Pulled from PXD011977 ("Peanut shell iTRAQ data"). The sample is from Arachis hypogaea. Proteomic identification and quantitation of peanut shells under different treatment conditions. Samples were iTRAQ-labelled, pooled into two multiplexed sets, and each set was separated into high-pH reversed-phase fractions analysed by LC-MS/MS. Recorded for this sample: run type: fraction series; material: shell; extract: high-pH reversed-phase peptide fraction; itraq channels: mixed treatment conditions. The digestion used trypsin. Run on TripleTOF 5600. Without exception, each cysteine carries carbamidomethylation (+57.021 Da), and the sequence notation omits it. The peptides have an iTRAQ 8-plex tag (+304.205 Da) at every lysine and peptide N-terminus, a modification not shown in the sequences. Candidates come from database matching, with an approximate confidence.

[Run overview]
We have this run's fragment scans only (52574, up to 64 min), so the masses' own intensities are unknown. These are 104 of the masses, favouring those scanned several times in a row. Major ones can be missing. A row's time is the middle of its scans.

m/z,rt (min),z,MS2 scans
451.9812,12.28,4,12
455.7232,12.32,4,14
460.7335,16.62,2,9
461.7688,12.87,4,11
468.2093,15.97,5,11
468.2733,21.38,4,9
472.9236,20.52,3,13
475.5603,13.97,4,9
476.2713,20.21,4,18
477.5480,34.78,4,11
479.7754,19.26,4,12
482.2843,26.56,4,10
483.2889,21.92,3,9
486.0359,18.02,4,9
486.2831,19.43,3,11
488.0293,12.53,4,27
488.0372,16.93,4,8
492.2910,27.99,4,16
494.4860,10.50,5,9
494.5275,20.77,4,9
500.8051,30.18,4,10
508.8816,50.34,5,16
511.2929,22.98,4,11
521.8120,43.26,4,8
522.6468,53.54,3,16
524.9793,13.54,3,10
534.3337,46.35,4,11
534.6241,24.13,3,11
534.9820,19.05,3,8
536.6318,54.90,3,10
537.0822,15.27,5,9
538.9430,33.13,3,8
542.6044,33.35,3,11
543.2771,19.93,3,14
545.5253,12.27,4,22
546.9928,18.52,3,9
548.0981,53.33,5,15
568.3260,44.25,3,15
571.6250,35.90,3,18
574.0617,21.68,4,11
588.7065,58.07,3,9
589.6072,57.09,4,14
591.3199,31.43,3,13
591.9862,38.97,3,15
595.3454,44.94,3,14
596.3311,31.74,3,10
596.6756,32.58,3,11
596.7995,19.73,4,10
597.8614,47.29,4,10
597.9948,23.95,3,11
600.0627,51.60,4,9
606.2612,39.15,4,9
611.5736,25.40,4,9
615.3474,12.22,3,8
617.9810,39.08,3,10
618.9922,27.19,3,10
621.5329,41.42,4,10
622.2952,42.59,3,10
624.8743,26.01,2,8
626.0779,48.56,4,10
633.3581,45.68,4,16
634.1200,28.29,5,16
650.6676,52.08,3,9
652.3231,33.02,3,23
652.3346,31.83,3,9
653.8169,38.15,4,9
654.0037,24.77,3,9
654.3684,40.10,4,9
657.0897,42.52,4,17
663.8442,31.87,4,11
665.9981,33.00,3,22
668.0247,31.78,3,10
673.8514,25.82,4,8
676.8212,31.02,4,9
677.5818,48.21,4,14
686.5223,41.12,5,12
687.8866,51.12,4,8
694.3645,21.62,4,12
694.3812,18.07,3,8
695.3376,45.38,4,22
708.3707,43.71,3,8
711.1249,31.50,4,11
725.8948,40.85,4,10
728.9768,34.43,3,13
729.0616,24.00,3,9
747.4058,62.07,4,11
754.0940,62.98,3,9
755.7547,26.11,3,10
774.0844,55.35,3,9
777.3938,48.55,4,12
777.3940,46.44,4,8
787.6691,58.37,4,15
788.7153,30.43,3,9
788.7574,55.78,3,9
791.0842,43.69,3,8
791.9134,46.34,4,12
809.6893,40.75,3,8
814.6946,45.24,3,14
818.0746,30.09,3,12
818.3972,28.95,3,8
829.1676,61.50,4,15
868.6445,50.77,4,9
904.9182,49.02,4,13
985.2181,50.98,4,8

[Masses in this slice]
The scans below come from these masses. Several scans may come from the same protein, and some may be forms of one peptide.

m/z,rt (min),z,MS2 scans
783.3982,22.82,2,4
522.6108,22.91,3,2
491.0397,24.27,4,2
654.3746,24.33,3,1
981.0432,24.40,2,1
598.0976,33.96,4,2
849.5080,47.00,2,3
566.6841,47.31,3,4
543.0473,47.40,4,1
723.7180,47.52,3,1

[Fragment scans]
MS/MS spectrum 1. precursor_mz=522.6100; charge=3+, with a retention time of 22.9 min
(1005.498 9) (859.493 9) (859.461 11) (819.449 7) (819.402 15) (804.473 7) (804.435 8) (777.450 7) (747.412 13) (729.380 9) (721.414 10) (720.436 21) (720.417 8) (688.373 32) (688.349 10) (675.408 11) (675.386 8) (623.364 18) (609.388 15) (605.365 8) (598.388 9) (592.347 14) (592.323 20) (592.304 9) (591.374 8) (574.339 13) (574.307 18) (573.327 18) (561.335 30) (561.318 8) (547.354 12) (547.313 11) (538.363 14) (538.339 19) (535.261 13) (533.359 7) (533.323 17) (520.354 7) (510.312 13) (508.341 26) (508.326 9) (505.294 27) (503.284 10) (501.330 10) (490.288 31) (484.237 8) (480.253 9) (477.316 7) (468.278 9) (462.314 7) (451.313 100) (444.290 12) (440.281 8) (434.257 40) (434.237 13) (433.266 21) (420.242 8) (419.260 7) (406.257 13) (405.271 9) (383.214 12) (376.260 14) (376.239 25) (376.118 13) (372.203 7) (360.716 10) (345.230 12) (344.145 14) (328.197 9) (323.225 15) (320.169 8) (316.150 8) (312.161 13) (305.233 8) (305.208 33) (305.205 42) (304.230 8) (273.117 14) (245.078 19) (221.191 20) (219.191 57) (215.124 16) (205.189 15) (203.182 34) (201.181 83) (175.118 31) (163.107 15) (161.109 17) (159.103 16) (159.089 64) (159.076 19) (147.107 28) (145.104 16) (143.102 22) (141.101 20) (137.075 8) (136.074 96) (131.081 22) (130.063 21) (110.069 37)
Marked peaks: 175.118 = y1, 345.230 = y3, 444.290 = y4, 573.327 = y5, 688.373 = y6, 819.402 = y7, 1005.498 = y8, 433.266 = b1, 490.288 = b2, 561.335 = b3, 747.412 = b4, 328.197 = y3-NH3, 405.271 = a1, 159.089 = W immonium
First choice: QGAWMDEVVAR
How sure: confident

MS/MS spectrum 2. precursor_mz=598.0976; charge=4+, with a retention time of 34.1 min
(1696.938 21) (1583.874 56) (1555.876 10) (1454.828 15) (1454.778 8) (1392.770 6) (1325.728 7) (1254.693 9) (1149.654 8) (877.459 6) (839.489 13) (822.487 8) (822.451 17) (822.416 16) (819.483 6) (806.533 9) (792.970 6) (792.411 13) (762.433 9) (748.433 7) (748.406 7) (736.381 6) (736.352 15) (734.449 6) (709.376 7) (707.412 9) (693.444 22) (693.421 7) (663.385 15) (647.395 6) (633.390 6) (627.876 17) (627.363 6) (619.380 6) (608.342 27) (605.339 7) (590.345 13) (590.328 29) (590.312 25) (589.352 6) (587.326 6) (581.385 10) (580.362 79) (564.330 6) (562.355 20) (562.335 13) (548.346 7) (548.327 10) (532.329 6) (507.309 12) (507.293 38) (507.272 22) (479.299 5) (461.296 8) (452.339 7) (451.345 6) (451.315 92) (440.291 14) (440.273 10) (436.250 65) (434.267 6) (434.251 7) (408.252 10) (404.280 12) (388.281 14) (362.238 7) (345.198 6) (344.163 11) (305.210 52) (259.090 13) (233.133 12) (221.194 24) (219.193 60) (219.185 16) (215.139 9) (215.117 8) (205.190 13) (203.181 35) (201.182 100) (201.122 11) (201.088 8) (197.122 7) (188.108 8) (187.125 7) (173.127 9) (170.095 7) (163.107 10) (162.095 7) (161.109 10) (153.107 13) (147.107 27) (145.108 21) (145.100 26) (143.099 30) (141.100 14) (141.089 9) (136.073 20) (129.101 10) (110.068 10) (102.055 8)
Marked peaks: 451.315 = y1, 580.362 = y2, 693.444 = y3, 806.533 = y4, 436.250 = b1, 507.293 = b2, 608.342 = b3, 707.412 = b4, 822.451 = b5, 627.876 = b6^2+, 663.385 = b7^2+, 1454.828 = b8, 1583.874 = b9, 1696.938 = b10, 562.355 = y2-H2O, 590.328 = b3-H2O, 408.252 = a1, 479.299 = a2, 1555.876 = a9, 633.390 = internal KAE, 762.433 = internal KAEE, 102.055 = E immonium
First choice: MATVDKAEELLEK
How sure: confident

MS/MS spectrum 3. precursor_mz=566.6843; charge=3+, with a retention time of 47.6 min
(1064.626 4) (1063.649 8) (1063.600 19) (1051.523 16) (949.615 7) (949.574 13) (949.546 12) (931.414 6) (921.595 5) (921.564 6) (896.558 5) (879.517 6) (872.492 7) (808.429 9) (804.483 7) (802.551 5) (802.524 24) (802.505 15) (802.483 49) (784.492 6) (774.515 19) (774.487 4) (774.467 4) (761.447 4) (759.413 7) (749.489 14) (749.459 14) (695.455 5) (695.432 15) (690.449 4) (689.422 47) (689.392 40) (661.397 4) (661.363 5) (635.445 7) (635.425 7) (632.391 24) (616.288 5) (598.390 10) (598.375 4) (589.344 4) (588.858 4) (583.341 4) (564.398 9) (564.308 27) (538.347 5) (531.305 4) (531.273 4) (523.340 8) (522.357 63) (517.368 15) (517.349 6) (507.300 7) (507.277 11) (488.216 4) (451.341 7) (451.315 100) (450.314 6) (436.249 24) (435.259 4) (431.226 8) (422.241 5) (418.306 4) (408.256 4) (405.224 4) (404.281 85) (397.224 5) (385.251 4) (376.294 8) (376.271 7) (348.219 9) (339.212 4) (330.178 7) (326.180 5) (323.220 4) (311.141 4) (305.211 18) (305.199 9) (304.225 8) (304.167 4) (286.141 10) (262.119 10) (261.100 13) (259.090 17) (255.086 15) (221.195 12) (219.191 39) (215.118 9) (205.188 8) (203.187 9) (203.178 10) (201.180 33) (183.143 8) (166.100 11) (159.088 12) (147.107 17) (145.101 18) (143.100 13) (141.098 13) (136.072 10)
Marked peaks: 451.315 = y1, 522.357 = y2, 635.445 = y3, 749.489 = y4, 896.558 = y5, 404.281 = b1, 517.368 = b2, 632.391 = b3, 689.422 = b4, 802.505 = b5, 949.574 = b6, 1063.600 = b7, 879.517 = y5-NH3, 784.492 = b5-H2O, 376.294 = a1, 286.141 = internal IDG
First choice: VIDGLFNLAK
How sure: confident

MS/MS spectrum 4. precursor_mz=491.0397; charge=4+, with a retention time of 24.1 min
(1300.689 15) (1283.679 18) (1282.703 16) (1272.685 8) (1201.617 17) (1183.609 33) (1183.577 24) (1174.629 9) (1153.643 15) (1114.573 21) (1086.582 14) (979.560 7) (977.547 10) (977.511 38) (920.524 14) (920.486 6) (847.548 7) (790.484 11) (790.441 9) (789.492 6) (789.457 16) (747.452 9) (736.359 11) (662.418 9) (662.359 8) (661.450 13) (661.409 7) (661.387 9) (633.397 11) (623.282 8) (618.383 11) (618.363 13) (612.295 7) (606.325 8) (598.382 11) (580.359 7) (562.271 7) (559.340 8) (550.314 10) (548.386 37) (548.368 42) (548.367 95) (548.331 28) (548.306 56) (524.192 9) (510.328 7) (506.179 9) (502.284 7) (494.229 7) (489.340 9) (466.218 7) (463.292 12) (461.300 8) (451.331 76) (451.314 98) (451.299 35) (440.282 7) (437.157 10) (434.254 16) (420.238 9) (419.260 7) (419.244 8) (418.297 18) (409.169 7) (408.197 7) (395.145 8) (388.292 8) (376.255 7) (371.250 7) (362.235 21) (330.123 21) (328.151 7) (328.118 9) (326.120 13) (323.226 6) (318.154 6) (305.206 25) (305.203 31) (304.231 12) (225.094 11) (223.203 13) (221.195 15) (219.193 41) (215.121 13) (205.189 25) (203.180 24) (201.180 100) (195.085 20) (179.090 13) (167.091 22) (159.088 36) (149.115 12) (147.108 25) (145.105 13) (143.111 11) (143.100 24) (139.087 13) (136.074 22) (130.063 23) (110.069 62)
Marked peaks: 451.314 = y1, 548.368 = y2, 661.450 = y3, 847.548 = y5, 434.254 = y9^3+, 548.306 = b2, 661.387 = b3, 789.457 = b4, 920.486 = b5, 977.511 = b6, 1114.573 = b7, 1201.617 = b8, 1300.689 = b9, 1282.703 = y9-H2O, 1283.679 = y9-NH3, 1183.609 = b8-H2O, 463.292 = a1, 633.397 = a3, 110.069 = H immonium, 159.088 = W immonium
First choice: WGLQMGHSVLPK
How sure: confident

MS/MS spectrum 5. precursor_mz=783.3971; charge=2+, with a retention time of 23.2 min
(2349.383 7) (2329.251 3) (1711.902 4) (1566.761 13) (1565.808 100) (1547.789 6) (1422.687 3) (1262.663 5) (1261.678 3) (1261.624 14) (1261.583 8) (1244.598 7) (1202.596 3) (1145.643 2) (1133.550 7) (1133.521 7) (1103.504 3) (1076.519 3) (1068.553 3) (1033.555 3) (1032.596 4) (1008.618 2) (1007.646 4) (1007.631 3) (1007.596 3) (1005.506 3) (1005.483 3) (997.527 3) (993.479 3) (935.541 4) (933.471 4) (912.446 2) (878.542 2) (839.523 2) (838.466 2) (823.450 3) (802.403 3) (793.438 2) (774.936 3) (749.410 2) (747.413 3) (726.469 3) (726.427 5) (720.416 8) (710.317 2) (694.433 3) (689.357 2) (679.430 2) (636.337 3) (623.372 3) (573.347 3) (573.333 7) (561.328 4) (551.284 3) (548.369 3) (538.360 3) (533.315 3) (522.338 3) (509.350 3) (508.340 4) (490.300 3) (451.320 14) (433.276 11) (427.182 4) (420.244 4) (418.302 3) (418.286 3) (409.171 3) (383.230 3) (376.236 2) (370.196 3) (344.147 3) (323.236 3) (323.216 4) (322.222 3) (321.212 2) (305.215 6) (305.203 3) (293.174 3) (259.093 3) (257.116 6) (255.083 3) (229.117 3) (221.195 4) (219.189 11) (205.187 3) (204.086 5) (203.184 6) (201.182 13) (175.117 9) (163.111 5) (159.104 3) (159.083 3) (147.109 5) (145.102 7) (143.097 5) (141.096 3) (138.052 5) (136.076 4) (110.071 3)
The same neutral mass as scan 1, at another charge and at about the same time. Shared peaks include that scan's b1, b2, b3, b4, y1, y5 and y8.
Marked peaks: 175.117 = y1, 573.333 = y5, 1005.483 = y8, 1076.519 = y9, 1133.550 = y10, 433.276 = b1, 490.300 = b2, 561.328 = b3, 747.413 = b4, 993.479 = b6, 1565.808 = prec, 305.215 = whole tag
First choice: QGAWMDEVVAR
How sure: probable

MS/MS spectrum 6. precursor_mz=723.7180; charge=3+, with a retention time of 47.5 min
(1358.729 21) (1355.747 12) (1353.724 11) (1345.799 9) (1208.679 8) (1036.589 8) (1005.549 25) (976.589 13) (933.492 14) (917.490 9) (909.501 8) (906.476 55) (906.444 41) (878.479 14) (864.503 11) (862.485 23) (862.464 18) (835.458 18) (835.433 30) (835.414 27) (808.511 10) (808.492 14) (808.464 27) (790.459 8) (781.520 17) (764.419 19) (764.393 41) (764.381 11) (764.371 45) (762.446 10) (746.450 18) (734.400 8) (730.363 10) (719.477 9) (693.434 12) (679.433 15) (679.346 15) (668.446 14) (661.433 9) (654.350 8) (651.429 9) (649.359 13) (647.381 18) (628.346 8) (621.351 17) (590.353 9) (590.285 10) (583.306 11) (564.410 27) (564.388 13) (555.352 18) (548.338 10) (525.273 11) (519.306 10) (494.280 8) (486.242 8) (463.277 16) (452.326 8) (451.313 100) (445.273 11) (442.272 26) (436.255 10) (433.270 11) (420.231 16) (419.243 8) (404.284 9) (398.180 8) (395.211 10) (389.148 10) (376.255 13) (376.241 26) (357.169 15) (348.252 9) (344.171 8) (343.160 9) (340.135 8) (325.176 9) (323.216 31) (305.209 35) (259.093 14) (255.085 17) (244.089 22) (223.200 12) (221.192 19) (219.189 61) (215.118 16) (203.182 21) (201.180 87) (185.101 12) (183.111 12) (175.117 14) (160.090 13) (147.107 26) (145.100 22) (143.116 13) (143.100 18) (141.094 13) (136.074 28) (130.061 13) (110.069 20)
Marked peaks: 451.313 = y1, 564.410 = y2, 679.433 = y3, 808.464 = y4, 1036.589 = y6, 376.255 = b1, 463.277 = b2, 649.359 = b3, 764.393 = b4, 835.433 = b5, 906.476 = b6, 1005.549 = b7, 661.433 = y3-H2O, 790.459 = y4-H2O, 445.273 = b2-H2O, 348.252 = a1, 878.479 = a6, 389.148 = internal SWD
First choice: ASWDAAVQDIEDLK
How sure: confident

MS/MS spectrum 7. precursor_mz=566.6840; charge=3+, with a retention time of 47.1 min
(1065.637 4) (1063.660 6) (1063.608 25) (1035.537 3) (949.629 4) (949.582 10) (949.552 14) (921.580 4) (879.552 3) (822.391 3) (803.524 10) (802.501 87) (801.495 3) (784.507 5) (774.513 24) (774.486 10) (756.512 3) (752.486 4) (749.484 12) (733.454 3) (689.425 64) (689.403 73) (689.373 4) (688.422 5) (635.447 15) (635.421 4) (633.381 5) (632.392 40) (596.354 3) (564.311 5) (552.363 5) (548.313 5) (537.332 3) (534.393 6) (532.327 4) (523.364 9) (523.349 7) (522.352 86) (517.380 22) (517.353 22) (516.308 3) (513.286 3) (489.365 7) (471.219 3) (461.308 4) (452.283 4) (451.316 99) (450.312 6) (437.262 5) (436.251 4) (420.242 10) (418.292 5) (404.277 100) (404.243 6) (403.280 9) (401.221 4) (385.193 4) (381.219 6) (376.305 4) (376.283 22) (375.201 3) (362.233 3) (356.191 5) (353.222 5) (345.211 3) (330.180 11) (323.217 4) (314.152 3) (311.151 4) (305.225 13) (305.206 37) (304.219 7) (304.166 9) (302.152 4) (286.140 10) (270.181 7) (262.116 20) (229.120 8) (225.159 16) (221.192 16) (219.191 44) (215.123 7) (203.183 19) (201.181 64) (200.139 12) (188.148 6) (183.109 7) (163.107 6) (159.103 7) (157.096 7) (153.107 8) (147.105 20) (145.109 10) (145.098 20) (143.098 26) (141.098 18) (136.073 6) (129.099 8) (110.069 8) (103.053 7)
The same precursor as scan 3. Recurring here: scan 3's b1, b3, b5, b7, y1, y2, y3 and y4.
Marked peaks: 451.316 = y1, 522.352 = y2, 635.447 = y3, 749.484 = y4, 404.277 = b1, 632.392 = b3, 689.403 = b4, 802.501 = b5, 949.552 = b6, 1063.608 = b7, 376.283 = a1, 489.365 = a2, 229.120 = internal ID, 262.116 = internal FN, 286.140 = internal IDG, 375.201 = internal LFN
First choice: VIDGLFNLAK
How sure: confident

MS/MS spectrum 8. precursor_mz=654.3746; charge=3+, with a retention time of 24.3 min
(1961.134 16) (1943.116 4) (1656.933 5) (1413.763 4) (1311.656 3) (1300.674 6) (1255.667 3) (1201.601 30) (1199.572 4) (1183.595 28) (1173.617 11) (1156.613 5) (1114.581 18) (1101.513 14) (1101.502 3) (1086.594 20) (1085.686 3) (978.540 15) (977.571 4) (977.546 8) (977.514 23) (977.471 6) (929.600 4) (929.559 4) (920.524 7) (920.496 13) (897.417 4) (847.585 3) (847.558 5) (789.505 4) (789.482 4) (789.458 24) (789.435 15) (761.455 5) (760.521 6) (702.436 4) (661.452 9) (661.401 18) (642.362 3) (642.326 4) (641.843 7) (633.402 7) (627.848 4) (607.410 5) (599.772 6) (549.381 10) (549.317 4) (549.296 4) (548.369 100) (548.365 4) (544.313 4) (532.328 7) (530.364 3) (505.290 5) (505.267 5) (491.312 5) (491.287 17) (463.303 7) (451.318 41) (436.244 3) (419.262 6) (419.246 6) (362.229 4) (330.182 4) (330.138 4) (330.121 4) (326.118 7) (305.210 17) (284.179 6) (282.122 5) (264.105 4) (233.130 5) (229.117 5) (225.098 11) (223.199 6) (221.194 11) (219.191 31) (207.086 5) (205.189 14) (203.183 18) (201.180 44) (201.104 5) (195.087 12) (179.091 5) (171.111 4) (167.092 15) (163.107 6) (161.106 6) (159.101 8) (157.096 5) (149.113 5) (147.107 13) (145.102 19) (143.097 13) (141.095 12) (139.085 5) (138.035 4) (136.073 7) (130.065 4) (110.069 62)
Same neutral mass as scan 4, at another charge and at about the same time. The peaks in common include scan 4's b6, b7, b8, b9, y1, y2, y3 and y5.
Marked peaks: 451.318 = y1, 548.369 = y2, 661.452 = y3, 760.521 = y4, 847.558 = y5, 491.287 = b1, 661.401 = b3, 789.458 = b4, 920.496 = b5, 977.514 = b6, 1114.581 = b7, 1201.601 = b8, 1300.674 = b9, 1413.763 = b10, 642.362 = y9-NH3^2+, 1183.595 = b8-H2O, 641.843 = b9-H2O^2+, 642.326 = b9-NH3^2+, 463.303 = a1, 633.402 = a3, 761.455 = a4, 1173.617 = a8, 1961.134 = prec, 167.092 = internal GH-CO, 171.111 = internal GL, 195.087 = internal GH, 207.086 = internal HS-H2O, 225.098 = internal HS, 110.069 = H immonium, 305.210 = whole tag
First choice: WGLQMGHSVLPK
How sure: confident

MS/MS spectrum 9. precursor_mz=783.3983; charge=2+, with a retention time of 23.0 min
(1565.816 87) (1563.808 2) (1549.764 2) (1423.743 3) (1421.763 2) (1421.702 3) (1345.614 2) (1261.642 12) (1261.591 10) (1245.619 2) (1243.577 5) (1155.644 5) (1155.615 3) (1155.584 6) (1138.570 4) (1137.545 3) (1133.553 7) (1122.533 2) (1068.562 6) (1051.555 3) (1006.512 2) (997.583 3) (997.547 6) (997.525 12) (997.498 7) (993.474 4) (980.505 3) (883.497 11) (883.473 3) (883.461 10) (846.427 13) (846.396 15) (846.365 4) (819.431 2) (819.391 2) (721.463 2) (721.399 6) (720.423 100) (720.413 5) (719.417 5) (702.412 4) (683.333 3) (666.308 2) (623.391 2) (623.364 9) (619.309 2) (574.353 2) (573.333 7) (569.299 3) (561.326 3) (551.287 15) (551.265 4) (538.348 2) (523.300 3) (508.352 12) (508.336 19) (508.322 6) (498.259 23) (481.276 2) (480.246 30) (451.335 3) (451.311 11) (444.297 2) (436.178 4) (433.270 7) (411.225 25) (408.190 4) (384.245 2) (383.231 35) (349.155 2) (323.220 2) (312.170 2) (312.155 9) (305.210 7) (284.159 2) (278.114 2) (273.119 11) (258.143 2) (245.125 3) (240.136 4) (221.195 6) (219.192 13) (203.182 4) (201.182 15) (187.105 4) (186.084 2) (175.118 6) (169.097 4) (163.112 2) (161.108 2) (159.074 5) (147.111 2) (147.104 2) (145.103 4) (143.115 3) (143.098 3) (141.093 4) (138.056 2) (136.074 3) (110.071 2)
The same precursor as scan 5 and at about the same time. The peaks in common include scan 5's b1, b3, b6, y1, y5 and y10.
Marked peaks: 175.118 = y1, 444.297 = y4, 573.333 = y5, 819.391 = y7, 1133.553 = y10, 433.270 = b1, 561.326 = b3, 993.474 = b6, 1122.533 = b7, 305.210 = whole tag
First choice: QGAWMDEVVAR
How sure: probable

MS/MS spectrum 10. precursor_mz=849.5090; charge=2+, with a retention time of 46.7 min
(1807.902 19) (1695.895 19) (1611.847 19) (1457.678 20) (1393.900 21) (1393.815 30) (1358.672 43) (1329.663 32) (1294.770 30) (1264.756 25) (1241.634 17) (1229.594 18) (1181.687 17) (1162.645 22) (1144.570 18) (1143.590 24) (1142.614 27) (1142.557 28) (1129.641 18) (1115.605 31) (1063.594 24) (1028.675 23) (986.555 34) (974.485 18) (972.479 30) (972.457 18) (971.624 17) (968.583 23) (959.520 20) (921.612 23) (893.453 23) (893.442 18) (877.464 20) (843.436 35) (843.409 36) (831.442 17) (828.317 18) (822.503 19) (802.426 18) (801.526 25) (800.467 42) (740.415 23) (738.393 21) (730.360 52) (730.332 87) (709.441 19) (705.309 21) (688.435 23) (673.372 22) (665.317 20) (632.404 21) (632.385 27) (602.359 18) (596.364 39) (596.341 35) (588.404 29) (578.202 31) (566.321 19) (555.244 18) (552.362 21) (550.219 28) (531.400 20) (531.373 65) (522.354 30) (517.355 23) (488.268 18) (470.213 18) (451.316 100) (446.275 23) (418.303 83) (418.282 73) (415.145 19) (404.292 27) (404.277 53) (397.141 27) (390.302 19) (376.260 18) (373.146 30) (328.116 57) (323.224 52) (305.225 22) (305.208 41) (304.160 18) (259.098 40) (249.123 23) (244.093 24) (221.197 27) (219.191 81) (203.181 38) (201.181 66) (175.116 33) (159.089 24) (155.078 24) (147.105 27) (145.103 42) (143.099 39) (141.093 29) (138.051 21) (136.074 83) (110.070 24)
Same neutral mass as scan 7, at another charge and at about the same time. Recurring here: that scan's b1, b3, b7, y1 and y2.
Marked peaks: 451.316 = y1, 522.354 = y2, 1181.687 = y8, 1294.770 = y9, 404.277 = b1, 632.385 = b3, 1063.594 = b7
First choice: VIDGLFNLAK
How sure: probable

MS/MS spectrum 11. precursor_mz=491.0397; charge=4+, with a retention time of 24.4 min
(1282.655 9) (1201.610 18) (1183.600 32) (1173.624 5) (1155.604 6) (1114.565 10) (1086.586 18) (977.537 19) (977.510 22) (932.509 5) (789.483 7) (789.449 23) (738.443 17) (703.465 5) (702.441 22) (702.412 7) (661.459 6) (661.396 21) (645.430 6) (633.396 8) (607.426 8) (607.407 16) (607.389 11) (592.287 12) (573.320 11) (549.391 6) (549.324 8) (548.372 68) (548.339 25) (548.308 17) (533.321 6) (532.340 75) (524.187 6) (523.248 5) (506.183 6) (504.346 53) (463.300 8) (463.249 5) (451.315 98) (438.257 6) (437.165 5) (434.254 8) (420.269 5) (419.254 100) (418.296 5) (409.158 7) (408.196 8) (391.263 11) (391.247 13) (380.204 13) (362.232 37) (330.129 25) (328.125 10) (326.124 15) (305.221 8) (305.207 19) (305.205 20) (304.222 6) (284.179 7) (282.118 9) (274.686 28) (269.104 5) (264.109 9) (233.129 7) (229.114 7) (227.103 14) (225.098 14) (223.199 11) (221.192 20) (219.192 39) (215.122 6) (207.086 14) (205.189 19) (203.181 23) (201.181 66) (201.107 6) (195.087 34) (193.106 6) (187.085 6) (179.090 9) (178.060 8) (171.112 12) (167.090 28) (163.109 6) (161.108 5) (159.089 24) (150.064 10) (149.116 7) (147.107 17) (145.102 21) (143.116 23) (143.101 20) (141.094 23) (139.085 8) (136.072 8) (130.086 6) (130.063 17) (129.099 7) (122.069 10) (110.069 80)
The same precursor as scan 4 and at about the same time. Shared peaks include scan 4's b4, b6, b7, b8, y1, y2, y3 and y9^3+.
Marked peaks: 451.315 = y1, 548.372 = y2, 274.686 = y2^2+, 661.459 = y3, 434.254 = y9^3+, 548.308 = b2, 661.396 = b3, 789.449 = b4, 977.510 = b6, 1114.565 = b7, 1201.610 = b8, 1183.600 = b8-H2O, 592.287 = b8-H2O^2+, 1282.655 = b9-H2O, 463.300 = a1, 633.396 = a3, 264.109 = internal GHS-H2O, 282.118 = internal GHS, 326.124 = internal MGH, 110.069 = H immonium, 159.089 = W immonium
First choice: WGLQMGHSVLPK
How sure: probable
Competing matches: GWLQMGHSVLPK - unlikely

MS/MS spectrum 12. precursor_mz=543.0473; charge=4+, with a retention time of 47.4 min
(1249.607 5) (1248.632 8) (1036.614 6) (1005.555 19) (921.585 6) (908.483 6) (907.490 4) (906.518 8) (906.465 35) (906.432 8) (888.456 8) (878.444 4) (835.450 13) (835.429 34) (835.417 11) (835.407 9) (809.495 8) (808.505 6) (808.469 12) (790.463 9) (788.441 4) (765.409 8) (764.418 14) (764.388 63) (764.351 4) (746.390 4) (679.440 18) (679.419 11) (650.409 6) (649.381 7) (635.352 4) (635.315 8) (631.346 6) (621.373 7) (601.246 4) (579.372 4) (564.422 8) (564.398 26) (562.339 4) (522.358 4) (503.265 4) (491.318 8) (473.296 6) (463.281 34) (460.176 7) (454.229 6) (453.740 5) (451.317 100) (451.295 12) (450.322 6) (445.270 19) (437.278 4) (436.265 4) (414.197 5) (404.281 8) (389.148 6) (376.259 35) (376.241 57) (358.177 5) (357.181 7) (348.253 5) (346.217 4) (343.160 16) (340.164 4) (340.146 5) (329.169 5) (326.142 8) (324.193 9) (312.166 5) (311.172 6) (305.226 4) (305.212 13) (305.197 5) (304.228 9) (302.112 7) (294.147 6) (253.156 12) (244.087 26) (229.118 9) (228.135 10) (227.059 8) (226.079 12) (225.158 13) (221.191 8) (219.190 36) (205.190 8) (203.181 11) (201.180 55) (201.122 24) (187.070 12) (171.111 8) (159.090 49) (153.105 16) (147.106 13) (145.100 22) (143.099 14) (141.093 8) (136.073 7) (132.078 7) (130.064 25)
The same neutral mass as scan 6, in a different charge state and at about the same time. Shared peaks include scan 6's b2, b4, b5, b6, y1, y2, y3 and y4.
Marked peaks: 451.317 = y1, 564.398 = y2, 679.419 = y3, 808.469 = y4, 463.281 = b2, 764.388 = b4, 835.429 = b5, 906.465 = b6, 1248.632 = b9, 790.463 = y4-H2O, 445.270 = b2-H2O, 631.346 = b3-H2O, 746.390 = b4-H2O, 888.456 = b6-H2O, 348.253 = a1, 621.373 = a3, 343.160 = internal VQD, 414.197 = internal AVQD, 159.090 = W immonium, 305.212 = whole tag
First choice: ASWDAAVQDIEDLK
How sure: confident

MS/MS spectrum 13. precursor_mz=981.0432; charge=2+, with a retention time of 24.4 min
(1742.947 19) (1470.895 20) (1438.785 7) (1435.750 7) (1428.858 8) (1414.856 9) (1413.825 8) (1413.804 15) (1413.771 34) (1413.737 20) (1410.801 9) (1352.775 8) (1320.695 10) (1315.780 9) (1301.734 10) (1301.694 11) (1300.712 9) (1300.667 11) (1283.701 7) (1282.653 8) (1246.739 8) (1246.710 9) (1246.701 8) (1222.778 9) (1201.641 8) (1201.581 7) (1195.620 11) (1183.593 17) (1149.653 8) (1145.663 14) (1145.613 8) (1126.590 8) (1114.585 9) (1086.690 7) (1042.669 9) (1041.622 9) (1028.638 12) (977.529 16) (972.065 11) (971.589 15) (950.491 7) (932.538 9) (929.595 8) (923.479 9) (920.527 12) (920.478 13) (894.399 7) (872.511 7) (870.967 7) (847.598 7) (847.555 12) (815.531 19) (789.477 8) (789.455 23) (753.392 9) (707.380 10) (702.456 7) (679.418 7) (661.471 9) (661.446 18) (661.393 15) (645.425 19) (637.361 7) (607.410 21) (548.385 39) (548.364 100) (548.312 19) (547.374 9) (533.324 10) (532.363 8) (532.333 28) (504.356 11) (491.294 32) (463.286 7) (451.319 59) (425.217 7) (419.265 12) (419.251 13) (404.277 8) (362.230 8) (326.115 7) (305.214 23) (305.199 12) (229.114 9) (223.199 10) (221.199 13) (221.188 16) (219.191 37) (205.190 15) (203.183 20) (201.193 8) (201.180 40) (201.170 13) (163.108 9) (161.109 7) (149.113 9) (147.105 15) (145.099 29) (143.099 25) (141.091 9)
The same neutral mass as scan 8, at another charge and at about the same time. Recurring here: scan 8's b6, b7, b9, b10, y1, y2, y3 and y5.
Marked peaks: 451.319 = y1, 548.364 = y2, 661.446 = y3, 847.555 = y5, 1041.622 = y7, 1300.712 = y9, 1413.825 = y10, 491.294 = b1, 548.312 = b2, 661.393 = b3, 789.455 = b4, 977.529 = b6, 1114.585 = b7, 1300.667 = b9, 1413.771 = b10, 707.380 = b10^2+, 1283.701 = y9-NH3, 1183.593 = b8-H2O, 1282.653 = b9-H2O, 972.065 = prec-H2O^2+, 305.214 = whole tag
First choice: WGLQMGHSVLPK
How sure: confident

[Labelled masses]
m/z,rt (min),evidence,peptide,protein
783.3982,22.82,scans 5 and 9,QGAWMDEVVAR,oligopeptidase A (A0A445DQ26)
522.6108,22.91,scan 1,QGAWMDEVVAR,oligopeptidase A (A0A445DQ26)
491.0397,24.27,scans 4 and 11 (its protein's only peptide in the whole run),WGLQMGHSVLPK,NADP-dependent oxidoreductase domain-containing protein (A0A445AJA8) (rests on one peptide)
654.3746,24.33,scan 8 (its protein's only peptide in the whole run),WGLQMGHSVLPK,NADP-dependent oxidoreductase domain-containing protein (A0A445AJA8) (rests on one peptide)
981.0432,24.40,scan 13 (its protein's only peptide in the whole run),WGLQMGHSVLPK,NADP-dependent oxidoreductase domain-containing protein (A0A445AJA8) (rests on one peptide)
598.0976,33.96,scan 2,MATVDKAEELLEK,oligopeptidase A (A0A445DQ26)
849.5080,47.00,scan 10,VIDGLFNLAK,oligopeptidase A (A0A445DQ26)
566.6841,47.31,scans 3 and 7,VIDGLFNLAK,oligopeptidase A (A0A445DQ26)
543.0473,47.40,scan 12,ASWDAAVQDIEDLK,oligopeptidase A (A0A445DQ26)
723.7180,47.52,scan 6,ASWDAAVQDIEDLK,oligopeptidase A (A0A445DQ26)

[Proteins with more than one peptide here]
- Scans 1, 2, 3, 5, 6, 7, 9, 10 and 12: 4 peptides of oligopeptidase A (Ahy_A03g011221, A0A445DQ26). These scans cover residues 333-345, 349-362, 409-418 and 468-478 of its 739 residues.